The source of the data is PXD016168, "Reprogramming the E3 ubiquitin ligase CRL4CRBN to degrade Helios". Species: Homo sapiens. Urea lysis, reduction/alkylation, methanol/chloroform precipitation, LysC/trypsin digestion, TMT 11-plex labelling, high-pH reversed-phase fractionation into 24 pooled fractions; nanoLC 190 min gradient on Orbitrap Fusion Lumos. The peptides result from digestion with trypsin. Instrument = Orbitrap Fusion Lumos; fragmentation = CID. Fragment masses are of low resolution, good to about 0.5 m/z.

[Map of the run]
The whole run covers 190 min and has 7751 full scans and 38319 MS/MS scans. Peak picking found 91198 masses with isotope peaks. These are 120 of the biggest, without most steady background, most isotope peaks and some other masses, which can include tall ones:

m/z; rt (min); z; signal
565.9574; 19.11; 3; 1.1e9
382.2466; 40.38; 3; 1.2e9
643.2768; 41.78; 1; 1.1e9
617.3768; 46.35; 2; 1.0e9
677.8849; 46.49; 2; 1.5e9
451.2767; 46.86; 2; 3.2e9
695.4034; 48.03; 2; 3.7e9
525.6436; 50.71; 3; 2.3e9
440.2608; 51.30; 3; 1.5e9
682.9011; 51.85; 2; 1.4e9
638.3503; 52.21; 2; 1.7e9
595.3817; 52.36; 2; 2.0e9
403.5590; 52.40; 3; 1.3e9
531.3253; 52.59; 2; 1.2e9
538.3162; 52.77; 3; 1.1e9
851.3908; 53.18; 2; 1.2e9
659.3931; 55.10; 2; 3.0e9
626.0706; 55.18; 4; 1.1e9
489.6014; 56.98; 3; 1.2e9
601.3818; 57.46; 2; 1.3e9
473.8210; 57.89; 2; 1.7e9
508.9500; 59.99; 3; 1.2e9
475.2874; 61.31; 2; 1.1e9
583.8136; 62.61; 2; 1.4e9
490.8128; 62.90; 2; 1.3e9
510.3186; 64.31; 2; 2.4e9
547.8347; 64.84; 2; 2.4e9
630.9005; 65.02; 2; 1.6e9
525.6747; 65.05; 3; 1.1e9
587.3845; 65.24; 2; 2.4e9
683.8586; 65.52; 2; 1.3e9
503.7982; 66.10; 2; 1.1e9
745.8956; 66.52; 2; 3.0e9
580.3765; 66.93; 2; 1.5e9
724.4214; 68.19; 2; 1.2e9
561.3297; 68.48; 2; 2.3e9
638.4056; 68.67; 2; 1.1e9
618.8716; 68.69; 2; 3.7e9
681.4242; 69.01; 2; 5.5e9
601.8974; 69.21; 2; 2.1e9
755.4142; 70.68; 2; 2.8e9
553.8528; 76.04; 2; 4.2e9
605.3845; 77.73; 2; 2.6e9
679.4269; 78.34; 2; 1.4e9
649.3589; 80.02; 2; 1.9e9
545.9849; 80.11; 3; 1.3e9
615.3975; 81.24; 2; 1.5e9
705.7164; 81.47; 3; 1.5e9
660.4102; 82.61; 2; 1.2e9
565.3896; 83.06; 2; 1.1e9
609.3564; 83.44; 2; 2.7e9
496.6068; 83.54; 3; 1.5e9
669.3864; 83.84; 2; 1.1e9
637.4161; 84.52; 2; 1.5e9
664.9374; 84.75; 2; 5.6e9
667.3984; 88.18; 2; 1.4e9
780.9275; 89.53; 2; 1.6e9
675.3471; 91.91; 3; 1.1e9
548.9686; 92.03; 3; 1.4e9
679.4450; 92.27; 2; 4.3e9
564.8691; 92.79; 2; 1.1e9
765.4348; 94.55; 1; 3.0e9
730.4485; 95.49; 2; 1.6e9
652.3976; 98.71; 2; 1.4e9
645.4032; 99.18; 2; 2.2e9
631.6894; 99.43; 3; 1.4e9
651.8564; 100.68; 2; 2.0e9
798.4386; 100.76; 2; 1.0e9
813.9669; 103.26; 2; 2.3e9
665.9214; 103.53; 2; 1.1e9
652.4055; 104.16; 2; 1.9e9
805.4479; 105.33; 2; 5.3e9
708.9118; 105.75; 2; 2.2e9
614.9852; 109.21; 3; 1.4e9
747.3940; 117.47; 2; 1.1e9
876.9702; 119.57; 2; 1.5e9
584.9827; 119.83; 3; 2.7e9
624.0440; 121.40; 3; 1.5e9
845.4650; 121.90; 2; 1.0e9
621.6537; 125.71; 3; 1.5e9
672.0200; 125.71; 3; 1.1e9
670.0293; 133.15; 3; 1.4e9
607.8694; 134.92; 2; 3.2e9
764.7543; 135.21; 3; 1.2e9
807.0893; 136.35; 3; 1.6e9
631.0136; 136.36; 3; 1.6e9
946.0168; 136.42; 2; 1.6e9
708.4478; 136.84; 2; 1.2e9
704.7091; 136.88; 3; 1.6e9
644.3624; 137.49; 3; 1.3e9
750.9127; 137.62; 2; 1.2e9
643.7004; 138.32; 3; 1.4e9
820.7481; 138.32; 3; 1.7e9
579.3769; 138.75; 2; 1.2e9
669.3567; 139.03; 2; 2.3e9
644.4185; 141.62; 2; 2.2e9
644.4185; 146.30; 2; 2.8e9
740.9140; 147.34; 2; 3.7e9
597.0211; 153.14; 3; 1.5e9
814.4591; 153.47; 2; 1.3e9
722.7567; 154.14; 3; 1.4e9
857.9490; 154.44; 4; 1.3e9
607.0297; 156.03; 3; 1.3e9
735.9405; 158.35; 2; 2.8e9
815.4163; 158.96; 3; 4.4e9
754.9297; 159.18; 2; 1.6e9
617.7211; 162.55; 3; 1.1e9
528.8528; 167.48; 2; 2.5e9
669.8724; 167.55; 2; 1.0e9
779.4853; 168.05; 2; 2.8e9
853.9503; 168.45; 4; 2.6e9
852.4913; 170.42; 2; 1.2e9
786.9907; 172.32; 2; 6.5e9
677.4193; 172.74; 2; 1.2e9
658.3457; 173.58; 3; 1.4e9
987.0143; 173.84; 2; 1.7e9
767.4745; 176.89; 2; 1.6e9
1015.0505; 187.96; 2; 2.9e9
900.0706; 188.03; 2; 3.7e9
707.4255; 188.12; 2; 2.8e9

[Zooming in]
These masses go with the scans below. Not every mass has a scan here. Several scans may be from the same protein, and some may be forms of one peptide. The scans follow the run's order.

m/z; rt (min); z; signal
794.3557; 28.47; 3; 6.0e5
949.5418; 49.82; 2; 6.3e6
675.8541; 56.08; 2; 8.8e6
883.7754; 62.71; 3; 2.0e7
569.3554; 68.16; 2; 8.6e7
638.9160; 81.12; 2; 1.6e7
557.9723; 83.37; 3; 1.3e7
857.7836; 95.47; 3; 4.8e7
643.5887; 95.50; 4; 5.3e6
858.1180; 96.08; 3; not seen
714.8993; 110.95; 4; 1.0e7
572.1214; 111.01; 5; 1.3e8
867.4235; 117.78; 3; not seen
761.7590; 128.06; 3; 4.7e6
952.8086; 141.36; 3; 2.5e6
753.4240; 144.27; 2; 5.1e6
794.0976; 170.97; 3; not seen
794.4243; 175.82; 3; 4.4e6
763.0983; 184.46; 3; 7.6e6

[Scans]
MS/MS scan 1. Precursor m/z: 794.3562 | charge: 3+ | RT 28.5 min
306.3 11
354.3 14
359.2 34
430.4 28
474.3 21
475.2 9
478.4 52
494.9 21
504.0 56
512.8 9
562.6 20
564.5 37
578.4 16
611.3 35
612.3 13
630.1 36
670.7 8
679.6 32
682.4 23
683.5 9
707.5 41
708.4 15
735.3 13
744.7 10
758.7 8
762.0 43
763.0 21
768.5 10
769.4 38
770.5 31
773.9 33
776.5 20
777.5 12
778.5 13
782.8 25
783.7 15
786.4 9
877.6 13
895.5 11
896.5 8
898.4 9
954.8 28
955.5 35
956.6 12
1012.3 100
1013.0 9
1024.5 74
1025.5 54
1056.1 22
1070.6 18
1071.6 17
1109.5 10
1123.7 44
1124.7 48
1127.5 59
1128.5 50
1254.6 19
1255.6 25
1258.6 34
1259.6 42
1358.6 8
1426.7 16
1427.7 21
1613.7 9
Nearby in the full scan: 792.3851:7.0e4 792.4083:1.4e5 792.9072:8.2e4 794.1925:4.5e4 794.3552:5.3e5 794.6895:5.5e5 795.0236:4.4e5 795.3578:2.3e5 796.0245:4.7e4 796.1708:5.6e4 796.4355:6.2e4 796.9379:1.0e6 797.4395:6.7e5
Assigned peaks: 359.2: y3+, 474.3: y4+, 611.3: y5+, 306.3: y5++, 682.4: y6+, 769.4: y7+, 898.4: y8+, 955.5: y9+, 478.4: y9++, 1070.6: y10+, 1127.5: y11+, 564.5: y11++, 1258.6: y12+, 630.1: y12++, 679.6: y13++, 578.4: b3+, 707.5: b4+, 354.3: b4++, 895.5: b6+, 1024.5: b7+, 512.8: b7++, 1123.7: b8+, 562.6: b8++, 1254.6: b9+, 1426.7: b11+, 954.8: b16++, 1012.3: b17++, 1109.5: y11-H2O+, 776.5: b5-H2O+, 475.2: y4+ iso1, 612.3: y5+ iso1, 683.5: y6+ iso1, 708.4: b4+ iso1, 896.5: b6+ iso1, 956.6: y9+ iso1, 1025.5: b7+ iso1, 1128.5: y11+ iso1
Suggested sequence: (tmt)-ANYESTEVMGDGESAHDSPR
Certainty: confident, 99%

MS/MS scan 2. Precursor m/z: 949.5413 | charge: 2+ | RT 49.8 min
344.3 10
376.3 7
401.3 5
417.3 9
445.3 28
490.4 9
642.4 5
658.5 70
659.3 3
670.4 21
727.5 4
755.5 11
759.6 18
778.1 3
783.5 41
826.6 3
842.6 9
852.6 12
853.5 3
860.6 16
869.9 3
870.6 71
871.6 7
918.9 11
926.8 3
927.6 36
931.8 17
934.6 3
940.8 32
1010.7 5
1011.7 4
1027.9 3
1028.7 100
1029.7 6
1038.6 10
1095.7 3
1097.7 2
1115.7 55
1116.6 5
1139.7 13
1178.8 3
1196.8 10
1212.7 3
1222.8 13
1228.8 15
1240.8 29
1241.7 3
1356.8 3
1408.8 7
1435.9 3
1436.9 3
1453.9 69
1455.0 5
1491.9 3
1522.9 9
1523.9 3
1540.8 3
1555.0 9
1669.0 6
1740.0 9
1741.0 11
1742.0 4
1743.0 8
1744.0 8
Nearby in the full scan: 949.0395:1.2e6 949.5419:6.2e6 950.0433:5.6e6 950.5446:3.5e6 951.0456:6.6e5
Assigned peaks: 376.3: y1+, 490.4: y2+, 658.5: y4+, 759.6: y5+, 860.6: y6+, 931.8: y7+, 1028.7: y8+, 1115.7: y9+, 1228.8: y10+, 1356.8: y11+, 1453.9: y12+, 727.5: y12++, 1555.0: y13+, 778.1: y13++, 344.3: b1+, 445.3: b2+, 670.4: b4+, 783.5: b5+, 870.6: b6+, 1038.6: b8+, 1139.7: b9+, 1240.8: b10+, 1408.8: b12+, 1522.9: b13+, 1097.7: y9-H2O+, 1435.9: y12-H2O+, 852.6: b6-H2O+, 1222.8: b10-H2O+, 417.3: a2+, 642.4: a4+, 755.5: a5+, 1212.7: a10+, 842.6: a6+ or y6-H2O+, 940.8: prec-H2O++, 659.3: y4+ iso1, 871.6: b6+ iso1, 1029.7: y8+ iso1, 1116.6: y9+ iso1, 1241.7: b10+ iso1, 1455.0: y12+ iso1, 1523.9: b13+ iso1
Suggested sequence: (tmt)-NTPQLSPATTPANK(tmt)
Certainty: confident, 99%

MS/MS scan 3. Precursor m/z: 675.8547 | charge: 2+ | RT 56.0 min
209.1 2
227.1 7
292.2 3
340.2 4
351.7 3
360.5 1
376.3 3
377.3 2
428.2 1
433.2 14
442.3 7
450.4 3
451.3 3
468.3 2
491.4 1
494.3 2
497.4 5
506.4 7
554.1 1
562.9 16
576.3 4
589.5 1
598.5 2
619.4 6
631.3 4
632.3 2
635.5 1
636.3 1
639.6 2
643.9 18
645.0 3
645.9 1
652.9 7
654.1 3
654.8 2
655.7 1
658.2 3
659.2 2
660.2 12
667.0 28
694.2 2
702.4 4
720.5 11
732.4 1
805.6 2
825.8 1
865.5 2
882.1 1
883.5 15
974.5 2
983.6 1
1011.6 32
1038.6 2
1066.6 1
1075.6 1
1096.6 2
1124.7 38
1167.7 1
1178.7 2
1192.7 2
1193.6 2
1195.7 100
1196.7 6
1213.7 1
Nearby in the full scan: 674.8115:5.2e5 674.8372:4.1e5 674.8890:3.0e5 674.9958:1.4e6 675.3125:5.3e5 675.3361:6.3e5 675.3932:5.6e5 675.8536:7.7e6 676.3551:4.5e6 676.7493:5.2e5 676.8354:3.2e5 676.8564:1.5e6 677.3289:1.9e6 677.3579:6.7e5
Assigned peaks: 227.1: y2+, 340.2: y3+, 631.3: y5+, 974.5: y8+, 619.4: b3+, 720.5: b4+, 883.5: b5+, 1011.6: b6+, 1124.7: b7+, 1195.7: b8+, 209.1: y2-H2O+, 450.4: y4-H2O+, 451.3: y4-NH3+, 702.4: b4-H2O+, 1178.7: b8-NH3+, 667.0: prec-H2O++, 632.3: y5+ iso1, 1196.7: b8+ iso1
Suggested sequence: (tmt)-FNQTYQLAH
Certainty: confident, 99%

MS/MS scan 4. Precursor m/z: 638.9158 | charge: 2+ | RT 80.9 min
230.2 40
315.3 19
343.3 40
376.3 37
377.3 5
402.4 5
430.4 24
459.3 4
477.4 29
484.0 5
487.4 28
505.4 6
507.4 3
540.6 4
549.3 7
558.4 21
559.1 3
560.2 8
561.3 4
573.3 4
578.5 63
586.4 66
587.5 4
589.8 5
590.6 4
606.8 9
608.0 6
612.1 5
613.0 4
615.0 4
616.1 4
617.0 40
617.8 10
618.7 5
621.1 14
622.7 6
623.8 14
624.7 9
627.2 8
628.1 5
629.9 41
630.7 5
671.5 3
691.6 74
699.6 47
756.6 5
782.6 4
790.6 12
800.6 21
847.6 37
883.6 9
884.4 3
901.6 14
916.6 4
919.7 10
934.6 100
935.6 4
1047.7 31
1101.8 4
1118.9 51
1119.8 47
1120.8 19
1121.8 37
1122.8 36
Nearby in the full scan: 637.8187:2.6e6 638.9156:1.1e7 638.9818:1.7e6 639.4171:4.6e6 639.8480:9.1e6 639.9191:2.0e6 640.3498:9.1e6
Assigned peaks: 376.3: y1+, 477.4: y2+, 578.5: y3+, 691.6: y4+, 790.6: y5+, 847.6: y6+, 934.6: y7+, 343.3: b1+, 430.4: b2+, 487.4: b3+, 586.4: b4+, 699.6: b5+, 800.6: b6+, 901.6: b7+, 916.6: y7-H2O+, 782.6: b6-H2O+, 883.6: b7-H2O+, 315.3: a1+, 402.4: a2+, 558.4: a4+, 629.9: prec-H2O++, 377.3: y1+ iso1, 587.5: b4+ iso1, 884.4: b7-H2O+ iso1, 935.6: y7+ iso1
Suggested sequence: (tmt)-LSGVITTK(tmt)
Certainty: confident, 99%

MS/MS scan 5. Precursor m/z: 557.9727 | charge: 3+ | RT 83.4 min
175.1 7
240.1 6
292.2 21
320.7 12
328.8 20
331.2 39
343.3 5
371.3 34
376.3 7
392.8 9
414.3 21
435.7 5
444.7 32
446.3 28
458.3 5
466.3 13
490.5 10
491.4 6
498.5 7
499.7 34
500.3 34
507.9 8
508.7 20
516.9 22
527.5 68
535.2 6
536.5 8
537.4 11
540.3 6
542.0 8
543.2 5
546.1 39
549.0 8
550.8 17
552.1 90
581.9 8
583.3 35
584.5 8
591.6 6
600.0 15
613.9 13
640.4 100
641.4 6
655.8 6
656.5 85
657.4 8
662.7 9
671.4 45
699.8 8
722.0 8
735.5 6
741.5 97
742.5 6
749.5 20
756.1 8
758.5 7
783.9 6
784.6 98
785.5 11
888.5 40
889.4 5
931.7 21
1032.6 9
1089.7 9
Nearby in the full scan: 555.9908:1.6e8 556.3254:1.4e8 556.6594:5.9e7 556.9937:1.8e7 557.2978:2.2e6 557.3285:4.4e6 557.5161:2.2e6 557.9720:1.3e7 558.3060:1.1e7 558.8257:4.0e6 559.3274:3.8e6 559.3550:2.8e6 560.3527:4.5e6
Assigned peaks: 175.1: y1+, 331.2: y3+, 446.3: y4+, 583.3: y5+, 292.2: y5++, 640.4: y6+, 320.7: y6++, 741.5: y7+, 371.3: y7++, 888.5: y8+, 444.7: y8++, 508.7: y9++, 343.3: b1+, 414.3: b2+, 527.5: b3+, 656.5: b4+, 328.8: b4++, 784.6: b5+, 392.8: b5++, 931.7: b6+, 466.3: b6++, 1032.6: b7+, 516.9: b7++, 1089.7: b8+, 613.9: b9++, 671.4: b10++, 699.8: b11++, 749.5: b12++, 507.9: b7-H2O++, 536.5: b8-H2O++, 662.7: b10-H2O++, 552.1: prec-H2O+++, 584.5: y5+ iso1, 641.4: y6+ iso1, 657.4: b4+ iso1, 742.5: y7+ iso1, 785.5: b5+ iso1, 889.4: y8+ iso1
Suggested sequence: (tmt)-LALEQFTGHDGVR
Certainty: confident, 99%

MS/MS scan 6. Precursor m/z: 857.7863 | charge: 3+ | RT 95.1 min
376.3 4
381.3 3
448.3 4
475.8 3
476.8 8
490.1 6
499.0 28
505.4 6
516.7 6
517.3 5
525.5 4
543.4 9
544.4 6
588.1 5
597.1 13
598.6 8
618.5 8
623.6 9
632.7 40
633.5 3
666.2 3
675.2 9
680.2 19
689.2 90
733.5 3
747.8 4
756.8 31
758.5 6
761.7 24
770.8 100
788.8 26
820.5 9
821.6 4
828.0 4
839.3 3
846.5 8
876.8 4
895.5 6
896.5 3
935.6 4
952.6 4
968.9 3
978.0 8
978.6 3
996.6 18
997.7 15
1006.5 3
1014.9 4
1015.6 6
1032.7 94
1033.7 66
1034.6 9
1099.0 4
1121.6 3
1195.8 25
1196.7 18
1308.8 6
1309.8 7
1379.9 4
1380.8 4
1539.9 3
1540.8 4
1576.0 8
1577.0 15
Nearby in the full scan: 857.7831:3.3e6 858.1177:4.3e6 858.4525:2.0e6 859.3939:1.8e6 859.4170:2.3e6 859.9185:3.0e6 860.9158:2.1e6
Assigned peaks: 376.3: y1+, 505.4: y2+, 618.5: y3+, 733.5: y4+, 820.5: y5+, 935.6: y6+, 1032.7: y7+, 1195.8: y8+, 598.6: y8++, 1308.8: y9+, 1379.9: y10+, 1576.0: y12+, 788.8: y12++, 839.3: y13++, 543.4: b3+, 758.5: b5+, 895.5: b6+, 996.6: b7+, 499.0: b7++, 597.1: b9++, 632.7: b10++, 689.2: b11++, 1539.9: b12+, 770.8: b12++, 525.5: b3-H2O+, 978.6: b7-H2O+, 623.6: b10-H2O++, 680.2: b11-H2O++, 761.7: b12-H2O++, 821.6: y5+ iso1, 896.5: b6+ iso1, 1033.7: y7+ iso1, 1196.7: y8+ iso1, 1380.8: y10+ iso1
Suggested sequence: (tmt)-TPDTNHTPVALYPDSDLEK(tmt)
Certainty: confident, 99%

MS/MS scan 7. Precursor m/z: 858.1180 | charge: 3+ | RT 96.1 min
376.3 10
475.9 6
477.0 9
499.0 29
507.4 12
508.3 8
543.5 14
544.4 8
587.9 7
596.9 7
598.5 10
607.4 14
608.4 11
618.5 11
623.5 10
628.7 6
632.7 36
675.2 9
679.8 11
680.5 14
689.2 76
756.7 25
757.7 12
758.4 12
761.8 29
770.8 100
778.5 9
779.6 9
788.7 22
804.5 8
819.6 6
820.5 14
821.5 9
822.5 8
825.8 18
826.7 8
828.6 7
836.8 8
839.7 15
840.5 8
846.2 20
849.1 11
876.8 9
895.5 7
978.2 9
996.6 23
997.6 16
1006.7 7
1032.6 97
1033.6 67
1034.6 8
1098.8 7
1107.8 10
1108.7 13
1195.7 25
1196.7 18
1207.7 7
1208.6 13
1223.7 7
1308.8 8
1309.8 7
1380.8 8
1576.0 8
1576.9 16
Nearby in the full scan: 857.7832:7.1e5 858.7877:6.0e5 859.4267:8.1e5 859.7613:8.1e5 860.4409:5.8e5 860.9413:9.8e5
Assigned peaks: 376.3: y1+, 618.5: y3+, 820.5: y5+, 1032.6: y7+, 1195.7: y8+, 598.5: y8++, 1308.8: y9+, 1576.0: y12+, 788.7: y12++, 543.5: b3+, 758.4: b5+, 895.5: b6+, 996.6: b7+, 499.0: b7++, 596.9: b9++, 632.7: b10++, 689.2: b11++, 770.8: b12++, 876.8: b14++, 1098.8: b18++, 779.6: y12-H2O++, 587.9: b9-H2O++, 623.5: b10-H2O++, 821.5: y5+ iso1, 997.6: b7+ iso1, 1033.6: y7+ iso1, 1196.7: y8+ iso1, 1309.8: y9+ iso1
Suggested sequence: (tmt)-TPDTNHTPVALYPDSDLEK(tmt) selected as M+1
Certainty: confident, 99%

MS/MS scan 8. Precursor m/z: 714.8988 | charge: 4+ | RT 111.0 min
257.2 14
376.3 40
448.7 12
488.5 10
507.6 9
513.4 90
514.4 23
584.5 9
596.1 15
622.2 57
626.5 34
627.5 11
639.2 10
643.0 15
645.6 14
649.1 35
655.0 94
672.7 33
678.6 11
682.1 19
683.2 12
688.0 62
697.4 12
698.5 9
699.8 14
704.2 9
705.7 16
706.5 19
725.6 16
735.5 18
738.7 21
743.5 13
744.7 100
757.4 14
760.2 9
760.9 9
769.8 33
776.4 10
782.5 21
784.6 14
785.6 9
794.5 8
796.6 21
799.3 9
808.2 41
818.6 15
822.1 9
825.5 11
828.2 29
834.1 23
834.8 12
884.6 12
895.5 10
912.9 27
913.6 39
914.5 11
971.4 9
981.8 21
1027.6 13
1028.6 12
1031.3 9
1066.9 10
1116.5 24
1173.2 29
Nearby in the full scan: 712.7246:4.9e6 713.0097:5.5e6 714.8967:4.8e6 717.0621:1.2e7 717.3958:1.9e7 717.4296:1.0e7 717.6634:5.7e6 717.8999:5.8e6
Assigned peaks: 376.3: y1+, 513.4: y2+, 257.2: y2++, 626.5: y3+, 725.6: y4+, 796.6: y5+, 622.2: y9++, 672.7: y10++, 769.8: y12++, 834.1: y13++, 649.1: y15+++, 584.5: b3+, 784.6: b5+, 1027.6: b7+, 757.4: b11++, 808.2: b12++, 912.9: b14++, 981.8: b15++, 655.0: b15+++, 1031.3: b16++, 688.0: b16+++, 1066.9: b17++, 744.7: b18+++, 895.5: b6-H2O+ or y6+, 514.4: y2+ iso1, 627.5: y3+ iso1
Suggested sequence: (tmt)-LQLEAENYEGHTPLHVAVIHK(tmt)
Certainty: confident, 99%

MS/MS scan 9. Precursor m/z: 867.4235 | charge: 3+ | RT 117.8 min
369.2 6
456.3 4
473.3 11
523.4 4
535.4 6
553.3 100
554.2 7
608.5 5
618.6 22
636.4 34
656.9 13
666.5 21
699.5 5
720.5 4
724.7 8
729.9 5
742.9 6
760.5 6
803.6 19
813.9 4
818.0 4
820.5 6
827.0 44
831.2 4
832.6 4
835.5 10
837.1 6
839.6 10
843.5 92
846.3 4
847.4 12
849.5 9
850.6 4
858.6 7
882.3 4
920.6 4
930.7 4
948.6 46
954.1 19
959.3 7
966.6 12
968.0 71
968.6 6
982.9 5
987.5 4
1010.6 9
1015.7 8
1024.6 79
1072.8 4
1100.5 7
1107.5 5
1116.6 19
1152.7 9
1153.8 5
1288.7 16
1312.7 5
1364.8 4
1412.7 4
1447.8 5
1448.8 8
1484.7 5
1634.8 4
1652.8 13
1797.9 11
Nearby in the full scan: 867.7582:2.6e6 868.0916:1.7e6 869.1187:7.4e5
Assigned peaks: 369.2: y3+, 456.3: y4+, 553.3: y5+, 666.5: y6+, 803.6: y7+, 966.6: y8+, 1152.7: y9+, 1312.7: y10+, 656.9: y10++, 1484.7: y12+, 742.9: y12++, 1652.8: y14+, 827.0: y14++, 982.9: y17++, 473.3: b3+, 636.4: b4+, 820.5: b6+, 948.6: b7+, 1288.7: b11+, 1448.8: b12+, 1634.8: b13+, 1797.9: b14+, 968.0: b15++, 1024.6: b16++, 535.4: y5-H2O+, 930.7: b7-H2O+, 1015.7: b16-H2O++, 1107.5: b18-H2O++, 608.5: a4+, 920.6: a7+, 1116.6: b9+ or b18++, 554.2: y5+ iso1, 1153.8: y9+ iso1
Suggested sequence: (tmt)-GSVYPSQPAGDC(cam)WYHIPSPPR
Certainty: confident, 99%

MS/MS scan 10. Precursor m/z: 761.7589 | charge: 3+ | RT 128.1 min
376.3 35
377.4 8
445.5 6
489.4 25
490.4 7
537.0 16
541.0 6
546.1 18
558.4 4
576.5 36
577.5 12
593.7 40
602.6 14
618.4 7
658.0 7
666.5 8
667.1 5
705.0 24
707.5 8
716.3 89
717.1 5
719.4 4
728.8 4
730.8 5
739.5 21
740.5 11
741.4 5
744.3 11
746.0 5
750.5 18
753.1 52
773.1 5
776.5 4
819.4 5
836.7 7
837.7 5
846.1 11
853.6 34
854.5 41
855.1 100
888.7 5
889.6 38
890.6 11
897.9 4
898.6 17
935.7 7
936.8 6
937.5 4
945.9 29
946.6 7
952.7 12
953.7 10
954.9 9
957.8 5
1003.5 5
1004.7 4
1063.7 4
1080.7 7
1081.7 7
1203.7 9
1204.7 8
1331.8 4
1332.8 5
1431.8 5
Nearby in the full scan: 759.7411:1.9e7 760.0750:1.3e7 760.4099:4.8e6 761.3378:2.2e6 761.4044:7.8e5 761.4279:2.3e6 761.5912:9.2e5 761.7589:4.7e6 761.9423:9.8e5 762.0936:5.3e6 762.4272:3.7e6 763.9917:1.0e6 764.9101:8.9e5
Assigned peaks: 376.3: y1+, 489.4: y2+, 576.5: y3+, 739.5: y4+, 853.6: y5+, 952.7: y6+, 1080.7: y7+, 541.0: y7++, 618.4: b4+, 719.4: b5+, 776.5: b6+, 889.6: b7+, 1003.5: b8+, 546.1: b9++, 1203.7: b10+, 602.6: b10++, 1331.8: b11+, 666.5: b11++, 716.3: b12++, 773.1: b13++, 854.5: b14++, 558.4: y3-H2O+, 1063.7: y7-NH3+, 537.0: b9-H2O++, 593.7: b10-H2O++, 377.4: y1+ iso1, 490.4: y2+ iso1, 577.5: y3+ iso1, 740.5: y4+ iso1, 890.6: b7+ iso1, 1004.7: b8+ iso1, 1204.7: b10+ iso1
Suggested sequence: (tmt)-ETSATGINSLQVNYSLK(tmt)
Certainty: confident, 99%

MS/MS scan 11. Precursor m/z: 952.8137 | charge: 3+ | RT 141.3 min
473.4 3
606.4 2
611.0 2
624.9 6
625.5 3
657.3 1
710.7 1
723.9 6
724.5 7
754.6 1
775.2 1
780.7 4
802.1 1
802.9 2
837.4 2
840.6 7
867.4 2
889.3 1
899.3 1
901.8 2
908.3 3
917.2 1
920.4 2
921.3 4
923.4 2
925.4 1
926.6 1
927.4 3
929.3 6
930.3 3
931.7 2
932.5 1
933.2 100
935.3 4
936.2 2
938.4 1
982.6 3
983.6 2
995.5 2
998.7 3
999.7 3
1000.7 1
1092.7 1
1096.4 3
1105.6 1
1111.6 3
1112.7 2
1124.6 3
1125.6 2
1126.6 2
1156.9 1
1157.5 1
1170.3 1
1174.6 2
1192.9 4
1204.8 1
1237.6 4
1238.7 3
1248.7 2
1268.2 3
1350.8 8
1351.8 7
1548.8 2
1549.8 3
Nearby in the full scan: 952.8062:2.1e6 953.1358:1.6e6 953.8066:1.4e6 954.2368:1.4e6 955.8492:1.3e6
Assigned peaks: none made
Suggested sequence: no reliable match

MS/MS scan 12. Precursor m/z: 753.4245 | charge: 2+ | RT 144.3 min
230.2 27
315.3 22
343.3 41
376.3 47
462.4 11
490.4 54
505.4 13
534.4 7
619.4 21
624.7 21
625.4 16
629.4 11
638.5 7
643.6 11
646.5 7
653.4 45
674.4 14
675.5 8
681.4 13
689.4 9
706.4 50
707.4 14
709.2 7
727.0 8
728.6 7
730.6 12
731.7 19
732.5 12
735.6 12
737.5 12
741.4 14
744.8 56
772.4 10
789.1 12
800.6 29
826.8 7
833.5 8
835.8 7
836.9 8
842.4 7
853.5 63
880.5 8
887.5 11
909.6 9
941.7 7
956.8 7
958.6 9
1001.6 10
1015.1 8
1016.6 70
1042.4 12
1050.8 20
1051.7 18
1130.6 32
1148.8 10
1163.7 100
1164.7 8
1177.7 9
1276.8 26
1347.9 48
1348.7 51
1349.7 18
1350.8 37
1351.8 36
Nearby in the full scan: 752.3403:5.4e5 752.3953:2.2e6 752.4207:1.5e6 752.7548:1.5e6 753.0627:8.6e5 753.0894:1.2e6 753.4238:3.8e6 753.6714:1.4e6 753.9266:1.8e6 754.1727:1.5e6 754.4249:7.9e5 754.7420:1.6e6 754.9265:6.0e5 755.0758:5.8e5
Assigned peaks: 376.3: y1+, 505.4: y2+, 619.4: y3+, 706.4: y4+, 853.5: y5+, 1016.6: y6+, 1163.7: y7+, 343.3: b1+, 490.4: b2+, 653.4: b3+, 800.6: b4+, 887.5: b5+, 1001.6: b6+, 1130.6: b7+, 689.4: y4-NH3+, 315.3: a1+, 462.4: a2+, 625.4: a3+, 744.8: prec-H2O++, 707.4: y4+ iso1, 1164.7: y7+ iso1
Suggested sequence: (tmt)-LFYFSNEK(tmt)
Certainty: confident, 99%

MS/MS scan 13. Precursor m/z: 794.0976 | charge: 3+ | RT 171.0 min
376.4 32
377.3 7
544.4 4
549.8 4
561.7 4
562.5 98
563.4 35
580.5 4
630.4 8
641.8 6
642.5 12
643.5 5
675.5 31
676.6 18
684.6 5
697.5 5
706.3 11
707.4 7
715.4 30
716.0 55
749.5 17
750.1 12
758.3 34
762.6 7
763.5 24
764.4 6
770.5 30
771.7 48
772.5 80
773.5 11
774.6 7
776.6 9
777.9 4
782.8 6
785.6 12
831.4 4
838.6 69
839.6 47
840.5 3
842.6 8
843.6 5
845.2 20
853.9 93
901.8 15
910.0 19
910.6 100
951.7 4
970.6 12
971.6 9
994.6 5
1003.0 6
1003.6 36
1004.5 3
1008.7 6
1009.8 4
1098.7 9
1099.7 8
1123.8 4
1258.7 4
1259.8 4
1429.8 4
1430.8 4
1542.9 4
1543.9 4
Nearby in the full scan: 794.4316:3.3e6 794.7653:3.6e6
Assigned peaks: 376.4: y1+, 562.5: y2+, 675.5: y3+, 838.6: y4+, 951.7: y5+, 1008.7: y6+, 642.5: b4+, 842.6: b6+, 970.6: b7+, 1098.7: b8+, 1258.7: b9+, 1429.8: b11+, 715.4: b11++, 1542.9: b12+, 771.7: b12++, 853.9: b13++, 910.0: b14++, 544.4: y2-H2O+, 706.3: y9++ or b11-H2O++, 377.3: y1+ iso1, 563.4: y2+ iso1, 643.5: b4+ iso1, 676.6: y3+ iso1, 839.6: y4+ iso1, 843.6: b6+ iso1, 971.6: b7+ iso1, 1009.8: y6+ iso1, 1259.8: b9+ iso1, 1430.8: b11+ iso1
Suggested sequence: (tmt)-VAEIEAQQC(cam)NGIYIWK(tmt)
Certainty: confident, 99%

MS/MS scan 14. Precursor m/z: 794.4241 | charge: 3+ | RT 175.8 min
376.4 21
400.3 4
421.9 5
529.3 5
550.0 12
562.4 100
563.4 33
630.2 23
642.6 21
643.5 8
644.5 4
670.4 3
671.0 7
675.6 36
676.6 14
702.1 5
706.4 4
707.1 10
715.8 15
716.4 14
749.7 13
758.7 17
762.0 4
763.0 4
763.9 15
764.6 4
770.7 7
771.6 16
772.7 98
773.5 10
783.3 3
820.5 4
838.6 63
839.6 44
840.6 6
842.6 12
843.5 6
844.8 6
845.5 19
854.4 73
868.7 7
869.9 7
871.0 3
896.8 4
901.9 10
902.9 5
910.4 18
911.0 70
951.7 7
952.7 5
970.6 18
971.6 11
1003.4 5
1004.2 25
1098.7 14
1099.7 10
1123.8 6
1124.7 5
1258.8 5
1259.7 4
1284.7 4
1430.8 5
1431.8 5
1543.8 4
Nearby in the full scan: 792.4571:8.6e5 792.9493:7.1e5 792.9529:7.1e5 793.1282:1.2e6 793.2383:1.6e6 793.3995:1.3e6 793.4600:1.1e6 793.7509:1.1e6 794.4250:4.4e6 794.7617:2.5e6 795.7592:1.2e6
Relative to scan 13, the neutral mass is about 0.98 Da heavier. The peaks in common include scan 13's b11++, b13++, b14++, y1+, y2+, y3+, y4+ and y5+.
Assigned peaks: 376.4: y1+, 562.4: y2+, 675.6: y3+, 838.6: y4+, 951.7: y5+, 1123.8: y7+, 706.4: y9++, 770.7: y10++, 400.3: b2+, 529.3: b3+, 771.6: b5+, 842.6: b6+, 970.6: b7+, 1098.7: b8+, 550.0: b8++, 1258.8: b9+, 630.2: b9++, 1430.8: b11+, 715.8: b11++, 1543.8: b12+, 772.7: b12++, 854.4: b13++, 910.4: b14++, 642.6: y8++ or b4+, 563.4: y2+ iso1, 676.6: y3+ iso1, 843.5: b6+ iso1, 952.7: y5+ iso1, 971.6: b7+ iso1, 1099.7: b8+ iso1, 1124.7: y7+ iso1, 1259.7: b9+ iso1, 1431.8: b11+ iso1
Suggested sequence: (tmt)-VAEIEAQQC(cam)N(deam)GIYIWK(tmt)
Certainty: fairly confident, 95%

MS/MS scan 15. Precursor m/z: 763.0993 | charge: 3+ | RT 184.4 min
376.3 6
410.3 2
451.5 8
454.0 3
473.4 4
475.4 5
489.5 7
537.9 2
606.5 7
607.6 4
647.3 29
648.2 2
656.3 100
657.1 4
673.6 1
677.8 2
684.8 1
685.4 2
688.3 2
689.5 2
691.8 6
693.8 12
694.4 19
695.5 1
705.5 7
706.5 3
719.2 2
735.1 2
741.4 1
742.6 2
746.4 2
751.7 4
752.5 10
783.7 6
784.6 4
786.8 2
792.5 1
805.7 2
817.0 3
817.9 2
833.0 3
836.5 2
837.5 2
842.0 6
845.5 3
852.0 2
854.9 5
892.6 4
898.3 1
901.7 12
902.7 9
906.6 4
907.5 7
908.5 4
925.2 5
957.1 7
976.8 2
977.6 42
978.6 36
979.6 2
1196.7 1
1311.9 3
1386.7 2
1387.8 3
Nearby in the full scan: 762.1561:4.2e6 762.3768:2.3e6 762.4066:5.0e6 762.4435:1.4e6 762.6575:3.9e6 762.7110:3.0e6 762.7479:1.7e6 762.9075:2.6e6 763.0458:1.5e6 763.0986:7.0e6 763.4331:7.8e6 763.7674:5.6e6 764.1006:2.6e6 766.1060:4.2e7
Assigned peaks: 376.3: y1+, 475.4: y2+, 606.5: y3+, 705.5: y4+, 901.7: y6+, 451.5: y6++, 656.3: y10++, 906.6: b6+, 977.6: b7+, 1386.7: b11+, 693.8: b11++, 647.3: y10-H2O++ or y10-NH3++, 706.5: y4+ iso1
Suggested sequence: (tmt)-AEISEFAPPNTPVVMVK(tmt)
Certainty: confident, 99%

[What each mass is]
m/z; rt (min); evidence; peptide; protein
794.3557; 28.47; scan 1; (tmt)-ANYESTEVMGDGESAHDSPR; a variant or close relative of GAPVD1
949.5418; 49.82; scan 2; (tmt)-NTPQLSPATTPANK(tmt); GAPVD1
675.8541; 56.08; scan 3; (tmt)-FNQTYQLAH; TTLL12
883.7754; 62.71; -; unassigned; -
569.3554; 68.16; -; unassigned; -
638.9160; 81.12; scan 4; (tmt)-LSGVITTK(tmt); FAT1 (or a close relative)
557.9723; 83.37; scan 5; (tmt)-LALEQFTGHDGVR; TECPR1
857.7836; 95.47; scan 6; (tmt)-TPDTNHTPVALYPDSDLEK(tmt); NFKBIB
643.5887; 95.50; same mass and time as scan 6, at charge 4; (tmt)-TPDTNHTPVALYPDSDLEK(tmt); NFKBIB
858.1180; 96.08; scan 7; (tmt)-TPDTNHTPVALYPDSDLEK(tmt) selected as M+1; NFKBIB
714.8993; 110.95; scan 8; (tmt)-LQLEAENYEGHTPLHVAVIHK(tmt); NFKBIB
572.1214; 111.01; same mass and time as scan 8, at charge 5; (tmt)-LQLEAENYEGHTPLHVAVIHK(tmt); NFKBIB
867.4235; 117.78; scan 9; (tmt)-GSVYPSQPAGDC(cam)WYHIPSPPR; TECPR1
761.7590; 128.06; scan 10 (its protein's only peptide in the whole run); (tmt)-ETSATGINSLQVNYSLK(tmt); TRIM13 (rests on one peptide)
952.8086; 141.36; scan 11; unassigned; -
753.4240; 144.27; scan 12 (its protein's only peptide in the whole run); (tmt)-LFYFSNEK(tmt); TRAM1 (rests on one peptide)
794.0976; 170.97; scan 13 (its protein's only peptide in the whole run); (tmt)-VAEIEAQQC(cam)NGIYIWK(tmt); TRAF6 (rests on one peptide)
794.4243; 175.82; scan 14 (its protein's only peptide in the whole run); (tmt)-VAEIEAQQC(cam)N(deam)GIYIWK(tmt); TRAF6 (rests on one peptide)
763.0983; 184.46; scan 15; (tmt)-AEISEFAPPNTPVVMVK(tmt); FAT1

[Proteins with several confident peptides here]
- Scans 1 and 2: 2 peptides of GTPase-activating protein and VPS9 domain-containing protein 1 (GAPVD1, Q14C86) or of its close relatives.
- Scans 4 and 15: 2 peptides of Protocadherin Fat 1 (FAT1, Q14517). These scans cover residues 374-390 and 2651-2658 of its 4588 residues. 1 of the peptides could also come from a close relative.
- Scans 5 and 9: 2 peptides of Tectonin beta-propeller repeat-containing protein 1 (TECPR1, Q7Z6L1). These scans cover residues 631-643 and 1013-1033 of its 1165 residues.
- Scans 6, 7 and 8: 2 peptides of NF-kappa-B inhibitor beta (NFKBIB, Q15653). These scans cover residues 169-187 and 198-218 of its 356 residues.